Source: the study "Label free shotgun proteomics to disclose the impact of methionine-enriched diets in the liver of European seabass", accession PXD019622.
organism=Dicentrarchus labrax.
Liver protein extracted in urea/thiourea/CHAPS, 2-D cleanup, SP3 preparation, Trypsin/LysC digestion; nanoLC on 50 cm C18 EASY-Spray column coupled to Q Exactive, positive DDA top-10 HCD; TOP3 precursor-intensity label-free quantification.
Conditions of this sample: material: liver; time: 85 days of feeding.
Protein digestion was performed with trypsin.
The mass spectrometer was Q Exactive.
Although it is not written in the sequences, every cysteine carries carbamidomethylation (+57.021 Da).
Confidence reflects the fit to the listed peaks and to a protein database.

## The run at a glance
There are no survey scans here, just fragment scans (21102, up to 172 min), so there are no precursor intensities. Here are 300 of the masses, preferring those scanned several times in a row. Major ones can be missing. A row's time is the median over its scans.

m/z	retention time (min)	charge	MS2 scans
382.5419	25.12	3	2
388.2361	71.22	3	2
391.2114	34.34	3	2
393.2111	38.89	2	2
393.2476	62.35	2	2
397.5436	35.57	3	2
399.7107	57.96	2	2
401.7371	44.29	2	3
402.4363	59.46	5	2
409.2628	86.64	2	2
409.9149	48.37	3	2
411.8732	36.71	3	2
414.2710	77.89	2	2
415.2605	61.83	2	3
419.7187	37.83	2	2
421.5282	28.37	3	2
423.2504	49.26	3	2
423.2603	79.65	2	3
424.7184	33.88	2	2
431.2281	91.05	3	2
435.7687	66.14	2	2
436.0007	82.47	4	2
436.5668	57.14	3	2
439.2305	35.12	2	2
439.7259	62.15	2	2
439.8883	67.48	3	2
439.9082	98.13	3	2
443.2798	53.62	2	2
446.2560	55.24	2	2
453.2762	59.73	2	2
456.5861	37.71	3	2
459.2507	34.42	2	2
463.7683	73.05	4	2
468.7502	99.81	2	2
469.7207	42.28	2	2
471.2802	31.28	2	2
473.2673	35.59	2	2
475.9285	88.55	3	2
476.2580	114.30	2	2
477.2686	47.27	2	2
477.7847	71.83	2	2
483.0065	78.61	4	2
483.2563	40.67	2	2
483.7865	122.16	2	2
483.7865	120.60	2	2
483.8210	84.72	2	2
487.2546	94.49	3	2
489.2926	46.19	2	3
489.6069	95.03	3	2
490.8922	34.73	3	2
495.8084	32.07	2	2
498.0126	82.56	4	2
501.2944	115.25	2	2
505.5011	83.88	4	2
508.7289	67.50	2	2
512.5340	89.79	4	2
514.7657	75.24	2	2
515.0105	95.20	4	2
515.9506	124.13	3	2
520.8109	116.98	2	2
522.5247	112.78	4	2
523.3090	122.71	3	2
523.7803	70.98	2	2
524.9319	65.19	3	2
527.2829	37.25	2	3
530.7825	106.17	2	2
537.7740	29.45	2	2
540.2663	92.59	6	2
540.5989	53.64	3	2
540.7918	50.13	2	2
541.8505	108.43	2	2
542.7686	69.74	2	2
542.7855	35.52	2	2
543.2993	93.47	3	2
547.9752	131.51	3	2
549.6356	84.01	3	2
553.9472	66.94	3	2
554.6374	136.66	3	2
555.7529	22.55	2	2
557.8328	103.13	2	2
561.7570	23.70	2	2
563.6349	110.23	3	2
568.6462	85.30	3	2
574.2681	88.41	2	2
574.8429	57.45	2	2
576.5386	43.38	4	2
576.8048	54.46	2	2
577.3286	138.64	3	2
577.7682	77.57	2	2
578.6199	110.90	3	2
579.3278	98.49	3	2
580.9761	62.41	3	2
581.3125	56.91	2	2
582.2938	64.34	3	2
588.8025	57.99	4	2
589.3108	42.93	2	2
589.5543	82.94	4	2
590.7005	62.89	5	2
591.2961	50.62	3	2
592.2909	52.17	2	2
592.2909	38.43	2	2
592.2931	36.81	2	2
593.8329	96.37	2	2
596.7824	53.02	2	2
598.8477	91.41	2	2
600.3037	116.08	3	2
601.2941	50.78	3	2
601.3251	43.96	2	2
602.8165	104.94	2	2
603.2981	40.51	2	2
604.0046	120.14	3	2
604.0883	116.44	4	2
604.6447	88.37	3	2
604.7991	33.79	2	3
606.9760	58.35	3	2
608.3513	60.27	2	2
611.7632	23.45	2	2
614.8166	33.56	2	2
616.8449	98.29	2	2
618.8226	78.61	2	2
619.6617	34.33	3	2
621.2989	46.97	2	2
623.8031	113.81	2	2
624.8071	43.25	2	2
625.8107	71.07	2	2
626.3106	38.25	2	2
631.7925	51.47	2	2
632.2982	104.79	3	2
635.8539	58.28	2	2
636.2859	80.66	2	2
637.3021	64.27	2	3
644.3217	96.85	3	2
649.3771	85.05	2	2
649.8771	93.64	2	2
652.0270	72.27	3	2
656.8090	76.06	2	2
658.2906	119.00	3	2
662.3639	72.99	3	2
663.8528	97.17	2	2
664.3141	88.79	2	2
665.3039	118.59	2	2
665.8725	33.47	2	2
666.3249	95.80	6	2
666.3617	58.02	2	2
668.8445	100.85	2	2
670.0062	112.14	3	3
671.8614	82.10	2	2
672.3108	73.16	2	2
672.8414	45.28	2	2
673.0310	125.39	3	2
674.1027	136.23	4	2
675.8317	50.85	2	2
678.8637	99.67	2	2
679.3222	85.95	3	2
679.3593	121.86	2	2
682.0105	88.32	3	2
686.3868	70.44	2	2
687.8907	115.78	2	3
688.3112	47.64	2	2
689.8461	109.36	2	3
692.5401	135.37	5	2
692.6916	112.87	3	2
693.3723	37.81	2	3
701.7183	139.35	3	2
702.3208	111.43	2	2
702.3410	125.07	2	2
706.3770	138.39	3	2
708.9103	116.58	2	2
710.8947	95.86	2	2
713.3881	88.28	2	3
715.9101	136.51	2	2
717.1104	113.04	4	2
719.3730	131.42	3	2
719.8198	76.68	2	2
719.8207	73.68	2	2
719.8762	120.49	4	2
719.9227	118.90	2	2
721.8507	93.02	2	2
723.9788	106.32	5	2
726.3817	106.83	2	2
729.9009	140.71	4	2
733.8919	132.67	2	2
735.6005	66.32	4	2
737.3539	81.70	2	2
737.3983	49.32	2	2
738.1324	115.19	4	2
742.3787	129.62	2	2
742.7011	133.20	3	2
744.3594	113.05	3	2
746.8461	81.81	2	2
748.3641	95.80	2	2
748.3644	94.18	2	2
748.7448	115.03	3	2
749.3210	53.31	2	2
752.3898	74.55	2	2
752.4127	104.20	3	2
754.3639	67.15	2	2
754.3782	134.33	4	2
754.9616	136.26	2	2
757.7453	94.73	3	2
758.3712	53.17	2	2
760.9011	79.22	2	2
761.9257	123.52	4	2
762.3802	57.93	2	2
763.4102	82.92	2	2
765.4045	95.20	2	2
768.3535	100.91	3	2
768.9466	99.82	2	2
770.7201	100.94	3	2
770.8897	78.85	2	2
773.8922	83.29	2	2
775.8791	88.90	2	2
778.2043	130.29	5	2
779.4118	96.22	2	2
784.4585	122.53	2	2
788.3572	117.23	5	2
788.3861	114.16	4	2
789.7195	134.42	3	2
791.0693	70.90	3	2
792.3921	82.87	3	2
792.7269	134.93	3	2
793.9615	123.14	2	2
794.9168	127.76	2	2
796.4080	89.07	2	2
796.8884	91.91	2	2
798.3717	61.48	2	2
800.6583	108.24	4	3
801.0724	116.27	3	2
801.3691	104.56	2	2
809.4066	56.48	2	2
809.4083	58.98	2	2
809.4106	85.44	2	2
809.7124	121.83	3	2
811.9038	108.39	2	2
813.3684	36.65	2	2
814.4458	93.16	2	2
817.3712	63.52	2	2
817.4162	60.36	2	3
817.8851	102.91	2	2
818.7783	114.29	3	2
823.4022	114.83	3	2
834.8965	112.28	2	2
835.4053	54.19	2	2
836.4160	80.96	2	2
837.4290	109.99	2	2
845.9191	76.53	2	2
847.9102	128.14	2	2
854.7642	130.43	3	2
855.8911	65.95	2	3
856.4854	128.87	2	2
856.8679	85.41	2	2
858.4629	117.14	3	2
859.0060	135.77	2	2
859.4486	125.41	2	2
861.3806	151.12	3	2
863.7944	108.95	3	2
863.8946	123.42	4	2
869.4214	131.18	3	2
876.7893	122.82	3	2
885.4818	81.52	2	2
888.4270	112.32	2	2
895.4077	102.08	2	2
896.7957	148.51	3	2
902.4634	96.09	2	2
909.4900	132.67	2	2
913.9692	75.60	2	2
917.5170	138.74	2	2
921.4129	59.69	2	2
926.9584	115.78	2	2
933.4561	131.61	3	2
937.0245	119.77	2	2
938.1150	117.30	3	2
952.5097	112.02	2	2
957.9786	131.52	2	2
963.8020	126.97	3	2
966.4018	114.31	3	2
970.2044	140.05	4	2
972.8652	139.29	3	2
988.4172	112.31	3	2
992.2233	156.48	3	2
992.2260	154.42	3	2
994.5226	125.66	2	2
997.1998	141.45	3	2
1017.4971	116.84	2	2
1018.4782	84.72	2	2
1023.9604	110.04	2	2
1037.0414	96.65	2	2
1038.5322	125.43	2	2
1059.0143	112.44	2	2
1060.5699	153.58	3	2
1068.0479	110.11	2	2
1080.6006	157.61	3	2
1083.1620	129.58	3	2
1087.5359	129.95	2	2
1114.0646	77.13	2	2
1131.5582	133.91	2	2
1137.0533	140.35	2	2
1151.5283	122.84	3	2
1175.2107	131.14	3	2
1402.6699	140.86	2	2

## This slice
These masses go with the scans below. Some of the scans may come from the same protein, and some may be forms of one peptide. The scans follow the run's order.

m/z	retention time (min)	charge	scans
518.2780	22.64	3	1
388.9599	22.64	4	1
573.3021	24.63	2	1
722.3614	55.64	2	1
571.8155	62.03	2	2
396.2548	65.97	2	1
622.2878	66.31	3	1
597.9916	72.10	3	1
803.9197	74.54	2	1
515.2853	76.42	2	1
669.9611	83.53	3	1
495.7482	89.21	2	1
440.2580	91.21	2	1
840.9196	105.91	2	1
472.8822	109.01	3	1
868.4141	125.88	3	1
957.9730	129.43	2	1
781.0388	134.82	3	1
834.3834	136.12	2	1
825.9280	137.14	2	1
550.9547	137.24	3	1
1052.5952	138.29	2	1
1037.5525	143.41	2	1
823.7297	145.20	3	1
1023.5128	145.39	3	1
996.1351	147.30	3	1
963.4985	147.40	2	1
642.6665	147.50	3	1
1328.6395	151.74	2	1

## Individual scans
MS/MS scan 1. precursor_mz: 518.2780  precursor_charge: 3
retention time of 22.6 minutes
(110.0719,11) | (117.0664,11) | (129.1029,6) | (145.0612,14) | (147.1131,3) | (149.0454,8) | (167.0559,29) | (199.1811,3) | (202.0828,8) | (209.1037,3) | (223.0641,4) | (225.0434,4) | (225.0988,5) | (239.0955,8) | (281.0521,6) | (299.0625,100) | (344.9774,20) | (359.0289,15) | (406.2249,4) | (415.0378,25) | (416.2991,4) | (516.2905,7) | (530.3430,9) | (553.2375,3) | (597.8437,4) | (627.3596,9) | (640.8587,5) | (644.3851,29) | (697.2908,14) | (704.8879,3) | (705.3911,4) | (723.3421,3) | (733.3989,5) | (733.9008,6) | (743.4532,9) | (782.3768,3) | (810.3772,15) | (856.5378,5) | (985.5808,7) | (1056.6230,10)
First choice: SGGASHAELVNNLRK (confident)
Marked peaks: 147.1131 = y1; 416.2991 = y3; 530.3430 = y4; 644.3851 = y5; 743.4532 = y6; 856.5378 = y7; 985.5808 = y8; 1056.6230 = y9; 640.8587 = y11(2+); 704.8879 = y13(2+); 733.3989 = y14(2+); 145.0612 = b2; 202.0828 = b3; 697.2908 = b8; 810.3772 = b9; 129.1029 = y1-H2O; 627.3596 = y5-NH3; 117.0664 = a2; 782.3768 = a9; 110.0719 = imm(H); 705.3911 = y13(2+) iso1; 733.9008 = y14(2+) iso1

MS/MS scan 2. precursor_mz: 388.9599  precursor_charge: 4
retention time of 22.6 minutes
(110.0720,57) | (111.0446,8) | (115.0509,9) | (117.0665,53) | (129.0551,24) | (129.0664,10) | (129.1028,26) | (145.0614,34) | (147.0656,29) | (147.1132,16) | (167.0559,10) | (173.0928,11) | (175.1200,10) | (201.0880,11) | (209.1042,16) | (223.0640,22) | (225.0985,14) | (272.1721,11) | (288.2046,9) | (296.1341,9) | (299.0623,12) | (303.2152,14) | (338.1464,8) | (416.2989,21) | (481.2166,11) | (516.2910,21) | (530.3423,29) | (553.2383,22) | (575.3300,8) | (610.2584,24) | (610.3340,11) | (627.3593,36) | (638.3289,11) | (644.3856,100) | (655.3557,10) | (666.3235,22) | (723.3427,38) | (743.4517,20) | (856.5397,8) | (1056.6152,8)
The same neutral mass as scan 1, at another charge and at about the same time. Shared peaks include that scan's b2, y1, y3, y4, y5, y6, y7 and y9.
First choice: SGGASHAELVNNLRK (confident)
Marked peaks: 147.1132 = y1; 303.2152 = y2; 416.2989 = y3; 530.3423 = y4; 644.3856 = y5; 743.4517 = y6; 856.5397 = y7; 1056.6152 = y9; 145.0614 = b2; 129.1028 = y1-H2O; 627.3593 = y5-NH3; 117.0665 = a2; 115.0509 = GG internal; 129.0664 = GA internal; 173.0928 = AE-CO internal; 201.0880 = AE internal; 209.1042 = HA internal; 225.0985 = SH internal; 296.1341 = ASH internal; 338.1464 = HAE internal; 110.0720 = imm(H)

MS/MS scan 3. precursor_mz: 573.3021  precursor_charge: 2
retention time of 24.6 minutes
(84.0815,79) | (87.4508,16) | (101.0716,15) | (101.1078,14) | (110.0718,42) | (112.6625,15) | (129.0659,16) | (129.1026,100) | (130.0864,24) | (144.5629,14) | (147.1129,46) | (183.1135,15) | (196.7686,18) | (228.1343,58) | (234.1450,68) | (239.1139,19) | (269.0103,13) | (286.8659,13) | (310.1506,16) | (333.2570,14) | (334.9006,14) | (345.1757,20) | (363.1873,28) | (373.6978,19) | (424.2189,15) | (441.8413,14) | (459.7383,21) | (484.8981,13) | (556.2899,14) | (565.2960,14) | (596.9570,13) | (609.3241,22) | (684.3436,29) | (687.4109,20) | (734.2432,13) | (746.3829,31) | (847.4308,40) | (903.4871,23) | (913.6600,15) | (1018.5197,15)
First choice: AGVATHFVESK (confident)
Marked peaks: 147.1129 = y1; 234.1450 = y2; 363.1873 = y3; 609.3241 = y5; 746.3829 = y6; 373.6978 = y6(2+); 847.4308 = y7; 424.2189 = y7(2+); 459.7383 = y8(2+); 129.0659 = b2; 228.1343 = b3; 684.3436 = b7; 129.1026 = y1-H2O; 130.0864 = y1-NH3; 345.1757 = y3-H2O; 101.0716 = a2; 239.1139 = TH internal; 310.1506 = ATH internal; 84.0815 = imm(K-NH3); 101.1078 = imm(K); 110.0718 = imm(H)

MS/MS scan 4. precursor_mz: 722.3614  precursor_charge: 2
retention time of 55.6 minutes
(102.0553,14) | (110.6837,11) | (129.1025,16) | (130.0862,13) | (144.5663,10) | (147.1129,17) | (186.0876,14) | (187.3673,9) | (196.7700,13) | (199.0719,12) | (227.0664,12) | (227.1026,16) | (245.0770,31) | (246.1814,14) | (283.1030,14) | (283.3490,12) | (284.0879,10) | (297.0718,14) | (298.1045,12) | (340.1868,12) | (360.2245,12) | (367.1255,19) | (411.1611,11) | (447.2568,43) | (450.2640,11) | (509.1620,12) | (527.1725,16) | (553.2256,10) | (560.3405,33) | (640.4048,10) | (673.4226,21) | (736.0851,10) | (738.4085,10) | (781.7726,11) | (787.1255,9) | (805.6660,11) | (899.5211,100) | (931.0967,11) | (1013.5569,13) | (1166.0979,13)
First choice: EDANNPEILSNVK isolated at M+1 (confident)
Marked peaks: 147.1129 = y1; 246.1814 = y2; 360.2245 = y3; 447.2568 = y4; 560.3405 = y5; 673.4226 = y6; 899.5211 = y8; 450.2640 = y8(2+); 1013.5569 = y9; 245.0770 = b2; 129.1025 = y1-H2O; 130.0862 = y1-NH3; 227.0664 = b2-H2O; 298.1045 = b3-H2O; 527.1725 = b5-NH3; 102.0553 = a1; 186.0876 = AN internal; 227.1026 = PE internal; 340.1868 = PEI internal

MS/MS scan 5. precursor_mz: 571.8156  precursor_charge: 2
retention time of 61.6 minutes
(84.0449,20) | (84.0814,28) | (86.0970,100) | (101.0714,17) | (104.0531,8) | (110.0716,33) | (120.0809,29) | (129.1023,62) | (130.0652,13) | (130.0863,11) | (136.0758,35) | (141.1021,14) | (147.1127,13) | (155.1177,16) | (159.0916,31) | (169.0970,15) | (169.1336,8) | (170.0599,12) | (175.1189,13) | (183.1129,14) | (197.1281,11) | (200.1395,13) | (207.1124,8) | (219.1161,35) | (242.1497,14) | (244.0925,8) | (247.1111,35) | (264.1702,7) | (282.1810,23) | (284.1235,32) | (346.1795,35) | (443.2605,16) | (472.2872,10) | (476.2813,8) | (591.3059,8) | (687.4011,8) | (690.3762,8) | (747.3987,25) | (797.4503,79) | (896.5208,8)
First choice: M(ox)VVPVESPLR (probable)
Marked peaks: 175.1189 = y1; 472.2872 = y4; 797.4503 = y7; 896.5208 = y8; 247.1111 = b2; 346.1795 = b3; 183.1129 = b2-CH4SO; 282.1810 = b3-CH4SO; 219.1161 = a2; 84.0449 = imm(E-H2O); 86.0970 = imm(L/I); 104.0531 = imm(M)

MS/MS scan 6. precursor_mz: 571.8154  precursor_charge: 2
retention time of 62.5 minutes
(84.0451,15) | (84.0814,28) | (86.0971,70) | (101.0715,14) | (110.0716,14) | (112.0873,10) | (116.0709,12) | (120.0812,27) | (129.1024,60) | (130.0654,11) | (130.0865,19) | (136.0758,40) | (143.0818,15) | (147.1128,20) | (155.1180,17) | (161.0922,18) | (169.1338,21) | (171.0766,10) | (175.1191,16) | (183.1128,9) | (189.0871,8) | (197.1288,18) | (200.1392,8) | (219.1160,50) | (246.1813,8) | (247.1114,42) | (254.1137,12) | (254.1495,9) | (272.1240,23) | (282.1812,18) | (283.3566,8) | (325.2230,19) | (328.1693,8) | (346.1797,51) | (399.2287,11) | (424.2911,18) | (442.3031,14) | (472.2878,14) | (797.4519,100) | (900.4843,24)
Same precursor as scan 5. Recurring here: scan 5's b2, b3, y1, y4 and y7.
First choice: M(ox)VVPVESPLR (probable)
Marked peaks: 175.1191 = y1; 472.2878 = y4; 797.4519 = y7; 399.2287 = y7(2+); 247.1114 = b2; 346.1797 = b3; 183.1128 = b2-CH4SO; 282.1812 = b3-CH4SO; 328.1693 = b3-H2O; 219.1160 = a2; 84.0451 = imm(E-H2O); 86.0971 = imm(L/I); 112.0873 = imm(R-NH3)

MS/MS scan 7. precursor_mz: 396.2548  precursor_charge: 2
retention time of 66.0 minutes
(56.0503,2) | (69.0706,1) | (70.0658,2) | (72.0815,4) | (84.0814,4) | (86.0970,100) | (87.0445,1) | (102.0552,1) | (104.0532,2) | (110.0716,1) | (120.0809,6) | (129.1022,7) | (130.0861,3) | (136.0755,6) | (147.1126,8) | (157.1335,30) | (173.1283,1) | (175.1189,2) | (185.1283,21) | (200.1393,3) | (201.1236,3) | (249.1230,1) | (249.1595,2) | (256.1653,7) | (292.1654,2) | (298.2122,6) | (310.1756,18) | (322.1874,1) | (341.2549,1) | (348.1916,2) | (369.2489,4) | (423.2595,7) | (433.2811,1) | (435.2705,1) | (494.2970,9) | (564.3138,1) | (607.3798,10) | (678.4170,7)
First choice: LAIALYK (confident)
Marked peaks: 147.1126 = y1; 310.1756 = y2; 423.2595 = y3; 494.2970 = y4; 607.3798 = y5; 678.4170 = y6; 185.1283 = b2; 298.2122 = b3; 369.2489 = b4; 129.1022 = y1-H2O; 130.0861 = y1-NH3; 292.1654 = y2-H2O; 157.1335 = a2; 341.2549 = a4; 256.1653 = AIA internal; 348.1916 = ALY internal; 84.0814 = imm(K-NH3); 86.0970 = imm(L/I); 136.0755 = imm(Y)

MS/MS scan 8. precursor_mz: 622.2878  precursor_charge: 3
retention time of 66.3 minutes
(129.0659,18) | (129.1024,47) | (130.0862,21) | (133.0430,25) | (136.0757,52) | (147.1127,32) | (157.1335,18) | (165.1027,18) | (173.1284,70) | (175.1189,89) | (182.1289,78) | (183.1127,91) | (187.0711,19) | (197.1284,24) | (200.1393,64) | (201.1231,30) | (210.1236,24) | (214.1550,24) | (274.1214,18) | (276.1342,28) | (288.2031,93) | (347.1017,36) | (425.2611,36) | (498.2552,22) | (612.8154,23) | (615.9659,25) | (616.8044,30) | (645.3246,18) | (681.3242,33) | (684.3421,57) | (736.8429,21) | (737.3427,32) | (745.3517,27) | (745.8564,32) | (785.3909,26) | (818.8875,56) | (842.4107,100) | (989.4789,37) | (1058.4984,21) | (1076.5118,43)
First choice: not identified

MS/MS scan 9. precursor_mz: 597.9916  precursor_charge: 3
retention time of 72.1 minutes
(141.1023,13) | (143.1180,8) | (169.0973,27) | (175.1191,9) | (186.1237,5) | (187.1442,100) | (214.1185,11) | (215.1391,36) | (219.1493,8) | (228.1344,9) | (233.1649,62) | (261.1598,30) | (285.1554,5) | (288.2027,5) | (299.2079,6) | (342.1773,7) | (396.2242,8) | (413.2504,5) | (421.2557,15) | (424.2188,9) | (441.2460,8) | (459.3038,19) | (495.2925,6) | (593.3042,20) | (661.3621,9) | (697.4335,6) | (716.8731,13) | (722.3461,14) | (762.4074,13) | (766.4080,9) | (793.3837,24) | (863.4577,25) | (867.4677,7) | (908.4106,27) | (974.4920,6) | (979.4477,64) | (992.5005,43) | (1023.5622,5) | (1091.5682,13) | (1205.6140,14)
First choice: LFVGGLNVETTSDGVRK (confident)
Marked peaks: 459.3038 = y4; 661.3621 = y6; 762.4074 = y7; 863.4577 = y8; 992.5005 = y9; 1091.5682 = y10; 1205.6140 = y11; 716.8731 = y14(2+); 766.4080 = y15(2+); 261.1598 = b2; 974.4920 = y9-H2O; 233.1649 = a2; 214.1185 = VGG internal; 228.1344 = GGL internal; 285.1554 = GLN internal; 342.1773 = GGLN internal

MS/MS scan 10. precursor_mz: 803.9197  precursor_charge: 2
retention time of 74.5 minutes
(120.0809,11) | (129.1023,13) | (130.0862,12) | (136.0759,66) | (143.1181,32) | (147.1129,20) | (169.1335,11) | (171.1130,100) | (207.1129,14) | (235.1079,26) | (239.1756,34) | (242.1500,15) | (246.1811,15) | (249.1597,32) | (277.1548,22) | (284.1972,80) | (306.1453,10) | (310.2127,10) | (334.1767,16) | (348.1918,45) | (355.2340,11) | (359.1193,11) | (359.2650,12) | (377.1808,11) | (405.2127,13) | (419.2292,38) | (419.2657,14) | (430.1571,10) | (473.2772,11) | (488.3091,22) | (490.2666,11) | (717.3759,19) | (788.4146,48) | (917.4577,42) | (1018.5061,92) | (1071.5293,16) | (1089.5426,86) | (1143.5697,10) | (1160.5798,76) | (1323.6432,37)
First choice: VALYAATEANDEIVK (confident)
Marked peaks: 147.1129 = y1; 246.1811 = y2; 359.2650 = y3; 488.3091 = y4; 717.3759 = y6; 788.4146 = y7; 917.4577 = y8; 1018.5061 = y9; 1089.5426 = y10; 1160.5798 = y11; 1323.6432 = y12; 171.1130 = b2; 284.1972 = b3; 129.1023 = y1-H2O; 130.0862 = y1-NH3; 1071.5293 = y10-H2O; 143.1181 = a2; 207.1129 = YA-CO internal; 235.1079 = YA internal; 249.1597 = LY-CO internal; 277.1548 = LY internal; 306.1453 = YAA internal; 348.1918 = ALY internal; 359.1193 = NDE internal; 419.2292 = ALYA internal; 430.1571 = EAND internal; 136.0759 = imm(Y)

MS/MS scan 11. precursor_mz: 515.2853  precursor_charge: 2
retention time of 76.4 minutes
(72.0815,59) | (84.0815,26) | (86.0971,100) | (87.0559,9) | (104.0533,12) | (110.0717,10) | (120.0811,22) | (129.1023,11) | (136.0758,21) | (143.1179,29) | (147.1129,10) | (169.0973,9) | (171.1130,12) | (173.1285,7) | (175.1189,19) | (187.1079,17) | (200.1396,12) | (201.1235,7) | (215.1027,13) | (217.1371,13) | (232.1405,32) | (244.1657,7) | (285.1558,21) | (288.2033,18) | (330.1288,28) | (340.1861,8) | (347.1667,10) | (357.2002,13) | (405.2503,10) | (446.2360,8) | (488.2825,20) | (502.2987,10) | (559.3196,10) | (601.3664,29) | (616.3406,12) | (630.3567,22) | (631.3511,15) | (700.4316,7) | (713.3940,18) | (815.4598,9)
First choice: VDDVIAELR (probable)
Marked peaks: 175.1189 = y1; 288.2033 = y2; 488.2825 = y4; 601.3664 = y5; 700.4316 = y6; 815.4598 = y7; 215.1027 = b2; 330.1288 = b3; 187.1079 = a2; 72.0815 = imm(V); 86.0971 = imm(L/I)
Looks chimeric with: KYIPELSPNDVLR/3 at m/z 515.29, with 405.2503 = b3; 502.2987 = b4; 616.3406 = y5; 713.3940 = y6

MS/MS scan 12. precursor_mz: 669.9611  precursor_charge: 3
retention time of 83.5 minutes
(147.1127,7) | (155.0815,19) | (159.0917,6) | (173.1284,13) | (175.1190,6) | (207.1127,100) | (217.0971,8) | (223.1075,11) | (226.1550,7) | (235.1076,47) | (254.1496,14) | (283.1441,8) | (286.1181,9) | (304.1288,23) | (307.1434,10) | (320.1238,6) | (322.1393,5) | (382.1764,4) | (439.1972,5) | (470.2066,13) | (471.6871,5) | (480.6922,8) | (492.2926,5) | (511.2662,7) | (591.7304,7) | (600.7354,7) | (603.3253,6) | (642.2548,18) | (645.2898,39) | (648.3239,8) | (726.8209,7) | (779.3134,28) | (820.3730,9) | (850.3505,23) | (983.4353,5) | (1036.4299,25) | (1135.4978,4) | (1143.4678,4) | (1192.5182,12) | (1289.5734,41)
First choice: AYFSSYPGVWAHGDYCK (confident)
Marked peaks: 147.1127 = y1; 307.1434 = y2; 470.2066 = y3; 642.2548 = y5; 779.3134 = y6; 850.3505 = y7; 1036.4299 = y8; 1135.4978 = y9; 1192.5182 = y10; 1289.5734 = y11; 645.2898 = y11(2+); 726.8209 = y12(2+); 235.1076 = b2; 382.1764 = b3; 217.0971 = b2-H2O; 207.1127 = a2; 155.0815 = PG internal; 254.1496 = PGV internal; 304.1288 = FSS-H2O internal; 322.1393 = FSS internal; 511.2662 = PGVWA internal; 648.3239 = PGVWAH internal; 159.0917 = imm(W)

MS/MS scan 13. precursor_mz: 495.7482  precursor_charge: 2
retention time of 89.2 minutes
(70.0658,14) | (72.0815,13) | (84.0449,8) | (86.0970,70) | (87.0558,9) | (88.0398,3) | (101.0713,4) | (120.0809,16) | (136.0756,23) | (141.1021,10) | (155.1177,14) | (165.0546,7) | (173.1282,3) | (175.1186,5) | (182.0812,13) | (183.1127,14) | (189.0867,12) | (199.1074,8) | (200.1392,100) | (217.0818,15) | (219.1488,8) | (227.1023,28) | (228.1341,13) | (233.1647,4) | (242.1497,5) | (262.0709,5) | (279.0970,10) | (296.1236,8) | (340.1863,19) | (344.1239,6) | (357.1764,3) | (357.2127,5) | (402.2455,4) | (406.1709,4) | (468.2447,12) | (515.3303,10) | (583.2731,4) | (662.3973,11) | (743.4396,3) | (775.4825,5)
First choice: NIPELQNY (probable)
Marked peaks: 182.0812 = y1; 296.1236 = y2; 228.1341 = b2; 279.0970 = y2-NH3; 406.1709 = y3-H2O; 87.0558 = a1; 200.1392 = a2; 199.1074 = PE-CO internal; 227.1023 = PE internal; 242.1497 = LQ internal; 340.1863 = IPE internal; 468.2447 = PELQ internal; 70.0658 = imm(P); 84.0449 = imm(E-H2O); 86.0970 = imm(L/I); 101.0713 = imm(Q); 136.0756 = imm(Y)
Looks chimeric with: SELFINLR/2 at m/z 496.28, with 175.1186 = y1; 217.0818 = b2; 402.2455 = y3; 515.3303 = y4; 662.3973 = y5; 775.4825 = y6

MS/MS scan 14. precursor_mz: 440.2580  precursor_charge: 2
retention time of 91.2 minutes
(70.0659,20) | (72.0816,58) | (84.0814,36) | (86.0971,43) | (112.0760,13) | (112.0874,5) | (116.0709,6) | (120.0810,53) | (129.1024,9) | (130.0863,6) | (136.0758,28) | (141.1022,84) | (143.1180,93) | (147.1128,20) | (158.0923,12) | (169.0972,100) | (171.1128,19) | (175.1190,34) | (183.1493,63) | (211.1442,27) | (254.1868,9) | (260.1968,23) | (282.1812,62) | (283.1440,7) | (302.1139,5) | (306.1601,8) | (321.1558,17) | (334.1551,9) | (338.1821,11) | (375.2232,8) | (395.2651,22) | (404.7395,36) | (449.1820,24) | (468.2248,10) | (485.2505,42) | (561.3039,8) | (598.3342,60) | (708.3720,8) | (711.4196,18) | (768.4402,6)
First choice: no confident match

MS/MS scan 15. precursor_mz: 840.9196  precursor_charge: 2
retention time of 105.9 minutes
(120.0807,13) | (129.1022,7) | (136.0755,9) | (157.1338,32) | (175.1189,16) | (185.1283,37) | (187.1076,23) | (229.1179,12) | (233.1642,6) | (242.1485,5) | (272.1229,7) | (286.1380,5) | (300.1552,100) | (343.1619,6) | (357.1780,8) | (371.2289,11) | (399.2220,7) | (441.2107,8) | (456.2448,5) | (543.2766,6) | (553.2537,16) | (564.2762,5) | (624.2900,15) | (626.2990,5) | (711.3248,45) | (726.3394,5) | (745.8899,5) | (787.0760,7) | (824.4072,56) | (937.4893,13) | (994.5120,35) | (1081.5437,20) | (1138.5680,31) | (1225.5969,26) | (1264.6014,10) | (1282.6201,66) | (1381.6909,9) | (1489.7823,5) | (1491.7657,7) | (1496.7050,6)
First choice: ALDVGSGSGILSACFAR (confident)
Marked peaks: 175.1189 = y1; 553.2537 = y4; 624.2900 = y5; 711.3248 = y6; 824.4072 = y7; 937.4893 = y8; 994.5120 = y9; 1081.5437 = y10; 1138.5680 = y11; 1225.5969 = y12; 1282.6201 = y13; 1381.6909 = y14; 1496.7050 = y15; 185.1283 = b2; 300.1552 = b3; 399.2220 = b4; 456.2448 = b5; 543.2766 = b6; 1264.6014 = y13-H2O; 726.3394 = b9-H2O; 157.1338 = a2; 371.2289 = a4; 229.1179 = LD internal; 272.1229 = DVG internal; 120.0807 = imm(F)

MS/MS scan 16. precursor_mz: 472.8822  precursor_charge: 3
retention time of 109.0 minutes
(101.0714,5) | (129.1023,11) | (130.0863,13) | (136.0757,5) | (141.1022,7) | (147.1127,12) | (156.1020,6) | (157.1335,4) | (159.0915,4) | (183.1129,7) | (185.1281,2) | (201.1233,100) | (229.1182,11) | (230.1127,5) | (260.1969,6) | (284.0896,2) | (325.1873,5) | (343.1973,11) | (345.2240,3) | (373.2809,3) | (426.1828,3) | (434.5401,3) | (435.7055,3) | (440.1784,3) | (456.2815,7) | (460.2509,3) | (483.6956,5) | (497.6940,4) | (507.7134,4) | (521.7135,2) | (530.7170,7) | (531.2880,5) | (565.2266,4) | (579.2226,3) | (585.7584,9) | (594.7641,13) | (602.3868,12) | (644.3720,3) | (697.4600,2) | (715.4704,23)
First choice: no confident match

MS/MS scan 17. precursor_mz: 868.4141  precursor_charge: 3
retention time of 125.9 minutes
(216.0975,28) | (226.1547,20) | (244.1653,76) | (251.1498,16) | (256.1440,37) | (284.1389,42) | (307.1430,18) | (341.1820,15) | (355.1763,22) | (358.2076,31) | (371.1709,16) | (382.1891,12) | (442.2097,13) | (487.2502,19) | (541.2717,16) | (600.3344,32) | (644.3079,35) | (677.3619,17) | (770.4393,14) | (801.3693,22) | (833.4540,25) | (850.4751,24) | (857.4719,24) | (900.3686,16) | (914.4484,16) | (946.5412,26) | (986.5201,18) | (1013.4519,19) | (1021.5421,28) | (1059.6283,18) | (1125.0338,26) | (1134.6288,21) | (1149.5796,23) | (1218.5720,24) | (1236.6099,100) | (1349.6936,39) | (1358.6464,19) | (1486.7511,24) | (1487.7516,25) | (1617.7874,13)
First choice: APWSMDANLMHISYESGILENPK (confident)
Marked peaks: 244.1653 = y2; 358.2076 = y3; 487.2502 = y4; 600.3344 = y5; 770.4393 = y7; 857.4719 = y8; 986.5201 = y9; 1149.5796 = y10; 1236.6099 = y11; 1349.6936 = y12; 1486.7511 = y13; 1617.7874 = y14; 1125.0338 = y20(2+); 355.1763 = b3; 442.2097 = b4; 226.1547 = y2-H2O; 341.1820 = y3-NH3; 914.4484 = y16-NH3(2+); 251.1498 = HI internal; 256.1440 = PW-CO internal; 284.1389 = PW internal; 371.1709 = PWS internal; 382.1891 = LMH internal; 1487.7516 = y13 iso1
Looks chimeric with: SQFGANAILGVSLAVCK/2 at m/z 867.96, with 216.0975 = b2; 307.1430 = y2; 677.3619 = y6; 833.4540 = y8; 946.5412 = y9; 1059.6283 = y10

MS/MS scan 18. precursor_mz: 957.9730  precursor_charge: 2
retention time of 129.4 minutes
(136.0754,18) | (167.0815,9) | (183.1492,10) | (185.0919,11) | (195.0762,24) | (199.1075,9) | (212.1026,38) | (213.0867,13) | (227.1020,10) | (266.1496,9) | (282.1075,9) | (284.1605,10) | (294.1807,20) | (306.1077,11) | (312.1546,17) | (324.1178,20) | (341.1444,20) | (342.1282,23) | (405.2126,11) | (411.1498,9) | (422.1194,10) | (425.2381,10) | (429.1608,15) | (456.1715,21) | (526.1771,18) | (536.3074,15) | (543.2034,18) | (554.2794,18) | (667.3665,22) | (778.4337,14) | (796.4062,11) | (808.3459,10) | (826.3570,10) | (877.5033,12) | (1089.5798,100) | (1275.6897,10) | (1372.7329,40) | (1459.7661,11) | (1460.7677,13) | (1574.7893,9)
First choice: NPEDSPSVPDVLEIEFK (confident)
Marked peaks: 294.1807 = y2; 536.3074 = y4; 778.4337 = y6; 877.5033 = y7; 1089.5798 = y9; 1275.6897 = y11; 1372.7329 = y12; 1459.7661 = y13; 1574.7893 = y14; 212.1026 = b2; 341.1444 = b3; 456.1715 = b4; 543.2034 = b5; 826.3570 = b8; 405.2126 = y3-H2O; 195.0762 = b2-NH3; 324.1178 = b3-NH3; 526.1771 = b5-NH3; 808.3459 = b8-H2O; 167.0815 = SP-H2O internal; 185.0919 = SP internal; 199.1075 = PE-CO internal; 213.0867 = PD internal; 227.1020 = PE internal; 266.1496 = PSV-H2O internal; 284.1605 = PSV internal; 312.1546 = VPD internal; 342.1282 = PED internal; 425.2381 = PDVL internal; 429.1608 = PEDS internal; 554.2794 = PDVLE internal; 667.3665 = PDVLEI internal; 1460.7677 = y13 iso1

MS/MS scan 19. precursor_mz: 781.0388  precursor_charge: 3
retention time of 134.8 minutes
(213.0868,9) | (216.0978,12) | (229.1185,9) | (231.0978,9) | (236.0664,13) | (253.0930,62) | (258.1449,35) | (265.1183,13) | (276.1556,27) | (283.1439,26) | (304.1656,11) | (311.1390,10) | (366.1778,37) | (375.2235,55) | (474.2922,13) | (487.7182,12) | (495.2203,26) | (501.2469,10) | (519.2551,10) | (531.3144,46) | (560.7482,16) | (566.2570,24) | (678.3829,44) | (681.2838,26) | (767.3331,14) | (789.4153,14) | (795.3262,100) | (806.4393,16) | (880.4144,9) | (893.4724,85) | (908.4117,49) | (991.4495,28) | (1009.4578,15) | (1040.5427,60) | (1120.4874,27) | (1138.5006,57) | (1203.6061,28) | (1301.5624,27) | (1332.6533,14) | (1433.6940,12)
First choice: DHIEADNLTEYFSQFGVVEK (confident)
Marked peaks: 276.1556 = y2; 375.2235 = y3; 474.2922 = y4; 531.3144 = y5; 678.3829 = y6; 806.4393 = y7; 893.4724 = y8; 1040.5427 = y9; 1203.6061 = y10; 1332.6533 = y11; 1433.6940 = y12; 253.0930 = b2; 366.1778 = b3; 495.2203 = b4; 566.2570 = b5; 681.2838 = b6; 795.3262 = b7; 908.4117 = b8; 1009.4578 = b9; 1138.5006 = b10; 1301.5624 = b11; 258.1449 = y2-H2O; 789.4153 = y7-NH3; 991.4495 = b9-H2O; 1120.4874 = b10-H2O; 560.7482 = b10-H2O(2+); 767.3331 = a7; 880.4144 = a8; 213.0868 = TE-H2O internal; 216.0978 = SQ internal; 229.1185 = VE internal; 231.0978 = TE internal; 283.1439 = YF-CO internal; 304.1656 = FGV internal; 311.1390 = YF internal

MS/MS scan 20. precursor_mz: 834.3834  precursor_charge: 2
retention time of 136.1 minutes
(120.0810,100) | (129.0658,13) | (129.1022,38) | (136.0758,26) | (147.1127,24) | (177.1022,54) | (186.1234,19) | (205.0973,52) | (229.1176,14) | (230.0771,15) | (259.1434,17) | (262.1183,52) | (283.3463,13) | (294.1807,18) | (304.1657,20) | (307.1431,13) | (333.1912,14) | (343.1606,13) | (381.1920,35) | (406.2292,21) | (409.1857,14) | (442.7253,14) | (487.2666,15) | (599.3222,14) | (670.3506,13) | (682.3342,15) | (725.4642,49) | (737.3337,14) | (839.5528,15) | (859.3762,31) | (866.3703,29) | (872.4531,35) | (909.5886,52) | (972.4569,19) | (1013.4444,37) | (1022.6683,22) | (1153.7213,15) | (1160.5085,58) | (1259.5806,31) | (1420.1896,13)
First choice: GFGFVFFEDTDSATK (confident)
Marked peaks: 147.1127 = y1; 406.2292 = y4; 737.3337 = y7; 866.3703 = y8; 1013.4444 = y9; 1160.5085 = y10; 1259.5806 = y11; 205.0973 = b2; 262.1183 = b3; 409.1857 = b4; 129.1022 = y1-H2O; 177.1022 = a2; 381.1920 = a4; 304.1657 = GFV internal; 120.0810 = imm(F)

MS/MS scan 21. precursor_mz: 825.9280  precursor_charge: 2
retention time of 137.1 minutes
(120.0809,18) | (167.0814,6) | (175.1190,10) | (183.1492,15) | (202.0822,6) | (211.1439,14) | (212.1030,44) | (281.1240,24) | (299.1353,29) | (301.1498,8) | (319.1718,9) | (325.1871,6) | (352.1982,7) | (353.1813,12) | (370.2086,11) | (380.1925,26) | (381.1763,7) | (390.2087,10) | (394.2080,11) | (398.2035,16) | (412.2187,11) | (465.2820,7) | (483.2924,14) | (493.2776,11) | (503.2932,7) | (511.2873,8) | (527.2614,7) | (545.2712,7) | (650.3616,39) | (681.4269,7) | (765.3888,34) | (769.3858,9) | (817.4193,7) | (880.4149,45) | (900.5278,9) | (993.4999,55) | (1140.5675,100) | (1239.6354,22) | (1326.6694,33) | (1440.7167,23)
First choice: IPNSVFLDDFLASGR (confident)
Marked peaks: 175.1190 = y1; 319.1718 = y3; 390.2087 = y4; 503.2932 = y5; 650.3616 = y6; 765.3888 = y7; 880.4149 = y8; 993.4999 = y9; 1140.5675 = y10; 1239.6354 = y11; 1326.6694 = y12; 1440.7167 = y13; 769.3858 = y14(2+); 211.1439 = b2; 325.1871 = b3; 412.2187 = b4; 511.2873 = b5; 394.2080 = b4-H2O; 493.2776 = b5-H2O; 183.1492 = a2; 483.2924 = a5; 817.4193 = parent-NH3(2+); 202.0822 = NS internal; 212.1030 = PN internal; 281.1240 = PNS-H2O internal; 299.1353 = PNS internal; 301.1498 = NSV internal; 398.2035 = PNSV internal; 545.2712 = PNSVF internal; 120.0809 = imm(F)

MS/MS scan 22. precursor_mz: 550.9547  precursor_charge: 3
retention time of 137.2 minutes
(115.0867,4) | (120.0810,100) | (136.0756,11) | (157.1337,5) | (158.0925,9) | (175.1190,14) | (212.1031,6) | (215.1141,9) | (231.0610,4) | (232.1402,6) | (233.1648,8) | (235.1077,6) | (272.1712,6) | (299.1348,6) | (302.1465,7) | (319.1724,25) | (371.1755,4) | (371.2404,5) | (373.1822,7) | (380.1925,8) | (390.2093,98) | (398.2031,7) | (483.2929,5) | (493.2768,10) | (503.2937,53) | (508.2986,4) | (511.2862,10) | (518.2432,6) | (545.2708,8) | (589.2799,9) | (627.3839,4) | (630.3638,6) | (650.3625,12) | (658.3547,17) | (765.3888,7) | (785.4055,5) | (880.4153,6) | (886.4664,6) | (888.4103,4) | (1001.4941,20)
The same neutral mass as scan 21, in a different charge state and at about the same time. Recurring here: scan 21's b5, y1, y3, y4, y5, y6, y7 and y8.
First choice: IPNSVFLDDFLASGR (confident)
Marked peaks: 175.1190 = y1; 232.1402 = y2; 319.1724 = y3; 390.2093 = y4; 503.2937 = y5; 650.3625 = y6; 765.3888 = y7; 880.4153 = y8; 511.2862 = b5; 658.3547 = b6; 886.4664 = b8; 1001.4941 = b9; 158.0925 = y1-NH3; 215.1141 = y2-NH3; 302.1465 = y3-NH3; 373.1822 = y4-NH3; 493.2768 = b5-H2O; 483.2929 = a5; 630.3638 = a6; 212.1031 = PN internal; 231.0610 = DD internal; 299.1348 = PNS internal; 398.2031 = PNSV internal; 545.2708 = PNSVF internal; 120.0810 = imm(F)

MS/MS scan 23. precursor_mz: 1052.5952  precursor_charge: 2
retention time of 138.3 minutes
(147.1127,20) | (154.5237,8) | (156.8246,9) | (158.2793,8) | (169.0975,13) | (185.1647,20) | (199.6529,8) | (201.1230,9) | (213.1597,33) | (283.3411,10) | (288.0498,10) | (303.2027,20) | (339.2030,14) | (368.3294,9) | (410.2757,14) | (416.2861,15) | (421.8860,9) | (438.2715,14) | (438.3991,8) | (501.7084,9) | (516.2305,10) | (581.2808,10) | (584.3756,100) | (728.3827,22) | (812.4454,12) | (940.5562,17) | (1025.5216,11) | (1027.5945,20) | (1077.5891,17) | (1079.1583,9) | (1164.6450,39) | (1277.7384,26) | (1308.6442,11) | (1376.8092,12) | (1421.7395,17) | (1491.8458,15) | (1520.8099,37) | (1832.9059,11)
First choice: VLVTAEDVLHSWAVPALGVK (confident)
Marked peaks: 147.1127 = y1; 303.2027 = y3; 416.2861 = y4; 584.3756 = y6; 940.5562 = y9; 1027.5945 = y10; 1277.7384 = y12; 1376.8092 = y13; 213.1597 = b2; 728.3827 = b7; 1077.5891 = b10; 1421.7395 = b13; 1520.8099 = b14; 185.1647 = a2; 169.0975 = PA internal; 201.1230 = VT internal; 339.2030 = AVPA internal; 438.2715 = PALGV internal

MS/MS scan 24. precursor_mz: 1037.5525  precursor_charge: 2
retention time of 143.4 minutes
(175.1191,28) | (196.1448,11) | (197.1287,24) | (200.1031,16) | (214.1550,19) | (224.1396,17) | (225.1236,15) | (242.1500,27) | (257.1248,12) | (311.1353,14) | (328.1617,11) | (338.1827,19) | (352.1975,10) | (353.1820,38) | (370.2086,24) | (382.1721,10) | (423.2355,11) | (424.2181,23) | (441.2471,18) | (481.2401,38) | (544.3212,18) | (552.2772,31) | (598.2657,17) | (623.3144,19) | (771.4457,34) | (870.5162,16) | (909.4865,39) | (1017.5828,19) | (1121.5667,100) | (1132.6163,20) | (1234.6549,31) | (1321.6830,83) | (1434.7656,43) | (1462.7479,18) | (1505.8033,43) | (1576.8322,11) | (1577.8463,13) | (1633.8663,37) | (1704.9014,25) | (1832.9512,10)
First choice: QLQAGAALSLPDVLVMEYR (confident)
Marked peaks: 175.1191 = y1; 338.1827 = y2; 598.2657 = y4; 909.4865 = y7; 1121.5667 = y9; 1234.6549 = y10; 1321.6830 = y11; 1434.7656 = y12; 1505.8033 = y13; 1576.8322 = y14; 1633.8663 = y15; 1704.9014 = y16; 1832.9512 = y17; 242.1500 = b2; 370.2086 = b3; 441.2471 = b4; 224.1396 = b2-H2O; 225.1236 = b2-NH3; 352.1975 = b3-H2O; 353.1820 = b3-NH3; 423.2355 = b4-H2O; 424.2181 = b4-NH3; 481.2401 = b5-NH3; 552.2772 = b6-NH3; 623.3144 = b7-NH3; 214.1550 = a2; 200.1031 = QA internal; 257.1248 = QAG internal; 328.1617 = QAGA internal; 1577.8463 = y14 iso1

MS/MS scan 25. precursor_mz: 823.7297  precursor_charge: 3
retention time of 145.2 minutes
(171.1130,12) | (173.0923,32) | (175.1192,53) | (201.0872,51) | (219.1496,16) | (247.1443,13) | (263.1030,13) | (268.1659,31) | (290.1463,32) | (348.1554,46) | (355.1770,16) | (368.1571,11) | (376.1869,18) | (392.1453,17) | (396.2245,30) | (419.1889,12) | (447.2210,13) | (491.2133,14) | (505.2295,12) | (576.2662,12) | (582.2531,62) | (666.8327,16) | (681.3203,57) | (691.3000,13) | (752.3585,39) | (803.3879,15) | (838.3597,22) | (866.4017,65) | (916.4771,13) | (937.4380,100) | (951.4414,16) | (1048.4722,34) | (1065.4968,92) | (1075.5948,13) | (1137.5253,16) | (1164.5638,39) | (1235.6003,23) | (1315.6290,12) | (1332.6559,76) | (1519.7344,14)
First choice: AEFVEDFIWPAVQANAVYEDR (confident)
Marked peaks: 175.1192 = y1; 290.1463 = y2; 419.1889 = y3; 582.2531 = y4; 681.3203 = y5; 752.3585 = y6; 866.4017 = y7; 937.4380 = y8; 1065.4968 = y9; 1164.5638 = y10; 1235.6003 = y11; 1332.6559 = y12; 666.8327 = y12(2+); 201.0872 = b2; 348.1554 = b3; 447.2210 = b4; 576.2662 = b5; 691.3000 = b6; 838.3597 = b7; 951.4414 = b8; 1137.5253 = b9; 1048.4722 = y9-NH3; 1315.6290 = y12-NH3; 173.0923 = a2; 171.1130 = AV internal; 219.1496 = FV-CO internal; 247.1443 = FV internal; 263.1030 = DF internal; 268.1659 = PAV internal; 355.1770 = WPA internal; 376.1869 = EFV internal; 392.1453 = EDF internal; 396.2245 = PAVQ internal; 491.2133 = FVED internal; 505.2295 = EFVE internal

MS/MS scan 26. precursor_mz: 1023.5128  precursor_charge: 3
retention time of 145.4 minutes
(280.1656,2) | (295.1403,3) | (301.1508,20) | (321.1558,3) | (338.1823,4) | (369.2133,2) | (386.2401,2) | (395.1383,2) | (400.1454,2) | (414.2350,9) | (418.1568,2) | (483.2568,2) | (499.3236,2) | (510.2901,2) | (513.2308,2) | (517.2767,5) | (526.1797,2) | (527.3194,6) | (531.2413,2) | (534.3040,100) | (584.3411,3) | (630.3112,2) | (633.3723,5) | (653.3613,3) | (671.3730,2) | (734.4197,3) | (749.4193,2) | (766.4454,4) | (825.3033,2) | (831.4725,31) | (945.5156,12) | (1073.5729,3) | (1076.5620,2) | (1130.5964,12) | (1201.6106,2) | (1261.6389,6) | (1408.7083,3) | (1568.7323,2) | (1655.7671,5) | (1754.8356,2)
First choice: SNVLLGSISGGTDIVSCFMGQNPTVPVYR (confident)
Marked peaks: 338.1823 = y2; 534.3040 = y4; 633.3723 = y5; 734.4197 = y6; 831.4725 = y7; 945.5156 = y8; 1073.5729 = y9; 1130.5964 = y10; 1261.6389 = y11; 1408.7083 = y12; 1568.7323 = y13; 1655.7671 = y14; 1754.8356 = y15; 301.1508 = b3; 414.2350 = b4; 527.3194 = b5; 584.3411 = b6; 671.3730 = b7; 1201.6106 = b13; 321.1558 = y2-NH3; 517.2767 = y4-NH3; 510.2901 = b5-NH3; 653.3613 = b7-H2O; 766.4454 = b8-H2O; 386.2401 = a4; 499.3236 = a5; 395.1383 = SCF internal; 526.1797 = SCFM internal

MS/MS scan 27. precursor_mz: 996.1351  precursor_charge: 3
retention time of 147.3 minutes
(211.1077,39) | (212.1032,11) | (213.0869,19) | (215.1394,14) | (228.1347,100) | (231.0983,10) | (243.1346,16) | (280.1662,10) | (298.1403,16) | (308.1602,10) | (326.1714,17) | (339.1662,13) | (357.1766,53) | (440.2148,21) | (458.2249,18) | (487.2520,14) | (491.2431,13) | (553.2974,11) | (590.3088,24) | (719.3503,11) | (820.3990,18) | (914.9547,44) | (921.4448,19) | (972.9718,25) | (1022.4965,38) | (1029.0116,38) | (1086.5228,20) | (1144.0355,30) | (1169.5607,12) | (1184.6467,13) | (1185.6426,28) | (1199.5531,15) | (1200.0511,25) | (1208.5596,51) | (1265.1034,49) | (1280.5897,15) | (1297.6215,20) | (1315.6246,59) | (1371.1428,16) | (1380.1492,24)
First choice: NLETLEDDLDFLRDQFTTTEVNMAR (probable)
Marked peaks: 491.2431 = y4; 590.3088 = y5; 719.3503 = y6; 820.3990 = y7; 921.4448 = y8; 1022.4965 = y9; 1169.5607 = y10; 1297.6215 = y11; 914.9547 = y15(2+); 1029.0116 = y17(2+); 1086.5228 = y18(2+); 1144.0355 = y19(2+); 1208.5596 = y20(2+); 1265.1034 = y21(2+); 1315.6246 = y22(2+); 1380.1492 = y23(2+); 228.1347 = b2; 357.1766 = b3; 458.2249 = b4; 1371.1428 = b23(2+); 1280.5897 = y11-NH3; 1199.5531 = y20-H2O(2+); 1200.0511 = y20-NH3(2+); 211.1077 = b2-NH3; 339.1662 = b3-H2O; 440.2148 = b4-H2O; 553.2974 = b5-H2O; 213.0869 = ET-H2O internal; 215.1394 = TL internal; 231.0983 = ET internal; 243.1346 = LE internal

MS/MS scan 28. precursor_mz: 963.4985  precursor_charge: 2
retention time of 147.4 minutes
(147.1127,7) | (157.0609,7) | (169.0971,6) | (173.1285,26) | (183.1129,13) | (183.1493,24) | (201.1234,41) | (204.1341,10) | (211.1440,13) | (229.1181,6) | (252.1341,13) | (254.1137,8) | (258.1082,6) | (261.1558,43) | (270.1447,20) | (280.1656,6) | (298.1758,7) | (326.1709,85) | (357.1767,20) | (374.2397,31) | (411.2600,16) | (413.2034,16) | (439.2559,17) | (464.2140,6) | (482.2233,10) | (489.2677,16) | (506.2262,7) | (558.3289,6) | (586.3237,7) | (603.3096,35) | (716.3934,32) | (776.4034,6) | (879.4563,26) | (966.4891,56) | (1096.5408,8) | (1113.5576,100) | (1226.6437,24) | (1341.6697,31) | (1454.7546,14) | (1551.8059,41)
First choice: VTSSPLDIFSYLNDIGGK (confident)
Marked peaks: 147.1127 = y1; 204.1341 = y2; 261.1558 = y3; 374.2397 = y4; 489.2677 = y5; 603.3096 = y6; 716.3934 = y7; 879.4563 = y8; 966.4891 = y9; 1113.5576 = y10; 1226.6437 = y11; 1341.6697 = y12; 1454.7546 = y13; 1551.8059 = y14; 776.4034 = y14(2+); 201.1234 = b2; 1096.5408 = y10-NH3; 183.1129 = b2-H2O; 270.1447 = b3-H2O; 357.1767 = b4-H2O; 173.1285 = a2; 183.1493 = PL-CO internal; 211.1440 = PL internal; 229.1181 = LD internal; 280.1656 = SPL-H2O internal; 298.1758 = SPL internal; 326.1709 = PLD internal; 413.2034 = SPLD internal; 439.2559 = PLDI internal; 506.2262 = YLND internal; 586.3237 = PLDIF internal

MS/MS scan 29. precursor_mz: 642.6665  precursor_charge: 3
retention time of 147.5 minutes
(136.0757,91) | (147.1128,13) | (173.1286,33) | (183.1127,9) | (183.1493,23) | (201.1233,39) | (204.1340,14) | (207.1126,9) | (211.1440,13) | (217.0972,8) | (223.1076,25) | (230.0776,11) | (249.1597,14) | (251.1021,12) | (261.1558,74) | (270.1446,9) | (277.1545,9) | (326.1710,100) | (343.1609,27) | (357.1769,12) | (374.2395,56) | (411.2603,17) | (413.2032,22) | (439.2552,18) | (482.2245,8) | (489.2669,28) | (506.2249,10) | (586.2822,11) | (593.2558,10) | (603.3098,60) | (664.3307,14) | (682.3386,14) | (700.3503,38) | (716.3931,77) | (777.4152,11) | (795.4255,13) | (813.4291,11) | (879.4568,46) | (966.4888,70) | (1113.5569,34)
Same neutral mass as scan 28, at another charge and at about the same time. The peaks in common include scan 28's y3, y4, y5, y6, y7, y8, y9 and y10.
First choice: VTSSPLDIFSYLNDIGGK (confident)
Marked peaks: 147.1128 = y1; 204.1340 = y2; 261.1558 = y3; 374.2395 = y4; 489.2669 = y5; 603.3098 = y6; 716.3931 = y7; 879.4568 = y8; 966.4888 = y9; 1113.5569 = y10; 201.1233 = b2; 700.3503 = b7; 813.4291 = b8; 586.2822 = y6-NH3; 183.1127 = b2-H2O; 270.1446 = b3-H2O; 357.1769 = b4-H2O; 682.3386 = b7-H2O; 795.4255 = b8-H2O; 173.1286 = a2; 183.1493 = PL-CO internal; 211.1440 = PL internal; 223.1076 = SY-CO internal; 230.0776 = ND internal; 249.1597 = YL-CO internal; 251.1021 = SY internal; 277.1545 = YL internal; 326.1710 = PLD internal; 343.1609 = LND internal; 413.2032 = SPLD internal; 439.2552 = PLDI internal; 506.2249 = YLND internal; 136.0757 = imm(Y)

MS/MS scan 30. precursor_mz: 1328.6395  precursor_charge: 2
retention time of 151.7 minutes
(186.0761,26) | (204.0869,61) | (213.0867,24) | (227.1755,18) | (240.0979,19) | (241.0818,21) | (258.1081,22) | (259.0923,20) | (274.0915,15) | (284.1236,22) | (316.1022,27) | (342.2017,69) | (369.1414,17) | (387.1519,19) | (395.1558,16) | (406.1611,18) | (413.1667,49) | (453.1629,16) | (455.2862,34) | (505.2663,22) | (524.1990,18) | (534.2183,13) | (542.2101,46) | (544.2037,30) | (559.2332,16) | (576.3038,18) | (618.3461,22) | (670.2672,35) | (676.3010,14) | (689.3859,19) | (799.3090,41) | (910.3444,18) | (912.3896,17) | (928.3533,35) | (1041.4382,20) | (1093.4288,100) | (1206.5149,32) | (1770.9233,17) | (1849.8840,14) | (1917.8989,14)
First choice: IIDILYATDEGFVIPDAEEQEEF (possible)
Marked peaks: 1093.4288 = y9; 1206.5149 = y10; 227.1755 = b2; 342.2017 = b3; 455.2862 = b4; 406.1611 = y3-H2O; 534.2183 = y4-H2O; 284.1236 = PDA internal; 369.1414 = EEQ-H2O internal; 387.1519 = EEQ internal; 413.1667 = PDAE internal; 505.2663 = DILY internal; 542.2101 = PDAEE internal; 670.2672 = PDAEEQ internal

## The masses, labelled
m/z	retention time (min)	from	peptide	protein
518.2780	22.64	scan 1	SGGASHAELVNNLRK	pcmt
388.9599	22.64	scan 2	SGGASHAELVNNLRK	pcmt
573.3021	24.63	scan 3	AGVATHFVESK	3-hydroxyisobutyryl-CoA hydrolase (A0A8P4GEC5)
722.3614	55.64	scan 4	EDANNPEILSNVK isolated at M+1	RRM domain-containing protein (A0A8C4DCL0)
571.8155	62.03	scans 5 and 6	M(ox)VVPVESPLR	COX2
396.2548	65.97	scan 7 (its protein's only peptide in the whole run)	LAIALYK	ctsk (rests on one peptide)
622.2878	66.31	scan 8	no label	-
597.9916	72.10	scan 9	LFVGGLNVETTSDGVRK	RRM domain-containing protein (A0A8C4DCL0)
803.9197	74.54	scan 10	VALYAATEANDEIVK	aacs
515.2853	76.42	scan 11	VDDVIAELR	abcg8
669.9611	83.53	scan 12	AYFSSYPGVWAHGDYCK	aacs
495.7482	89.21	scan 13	NIPELQNY	aacs
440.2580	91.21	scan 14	no label	-
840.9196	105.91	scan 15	ALDVGSGSGILSACFAR	pcmt
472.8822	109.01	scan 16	no label	-
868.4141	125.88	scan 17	APWSMDANLMHISYESGILENPK	ASS
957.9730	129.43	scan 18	NPEDSPSVPDVLEIEFK	ASS
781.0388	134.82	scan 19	DHIEADNLTEYFSQFGVVEK	RRM domain-containing protein (A0A8C4DCL0)
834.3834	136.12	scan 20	GFGFVFFEDTDSATK	RRM domain-containing protein (A0A8C4DCL0)
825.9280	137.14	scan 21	IPNSVFLDDFLASGR	aacs
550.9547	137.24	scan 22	IPNSVFLDDFLASGR	aacs
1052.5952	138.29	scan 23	VLVTAEDVLHSWAVPALGVK	COX2
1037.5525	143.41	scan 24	QLQAGAALSLPDVLVMEYR	3-hydroxyisobutyryl-CoA hydrolase (A0A8P4GEC5)
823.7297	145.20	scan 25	AEFVEDFIWPAVQANAVYEDR	ASS
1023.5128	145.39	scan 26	SNVLLGSISGGTDIVSCFMGQNPTVPVYR	aacs
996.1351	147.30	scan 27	NLETLEDDLDFLRDQFTTTEVNMAR	Prefoldin subunit 3 (A0A8P4GU80)
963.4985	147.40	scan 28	VTSSPLDIFSYLNDIGGK	ASS
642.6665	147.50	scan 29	VTSSPLDIFSYLNDIGGK	ASS
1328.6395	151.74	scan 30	IIDILYATDEGFVIPDAEEQEEF (uncertain)	mapre1b, if the peptide is right

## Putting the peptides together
- Scans 1, 2 and 15: 2 peptides of Protein-L-isoaspartate(D-aspartate) O-methyltransferase (pcmt, A0A8C4GEX7). These scans cover residues 67-81 and 144-160 of its 290 residues.
- Scans 3 and 24: 2 peptides of 3-hydroxyisobutyryl-CoA hydrolase (A0A8P4GEC5). These scans cover residues 197-207 and 300-318 of its 373 residues.
- Scans 4, 9, 19 and 20: 4 peptides of RRM domain-containing protein (A0A8C4DCL0). These scans cover residues 10-26, 87-99, 108-127 and 141-155 of its 312 residues.
- Scans 5, 6 and 23: 2 peptides of Cytochrome c oxidase subunit 2 (COX2, A0A0A7BWW5). These scans cover residues 142-171 of its 230 residues.
- Scans 10, 12, 13, 21, 22 and 26: 5 peptides of Acetoacetyl-CoA synthetase (aacs, A0A8C4HZ94). These scans cover residues 116-130, 255-269, 432-460, 514-530 and 669-676 of its 676 residues.
- Scans 17, 18, 25, 28 and 29: 4 peptides of Argininosuccinate synthase (ASS, A0A162BRL2). These scans cover residues 66-86, 177-199, 212-228 and 243-260 of its 413 residues.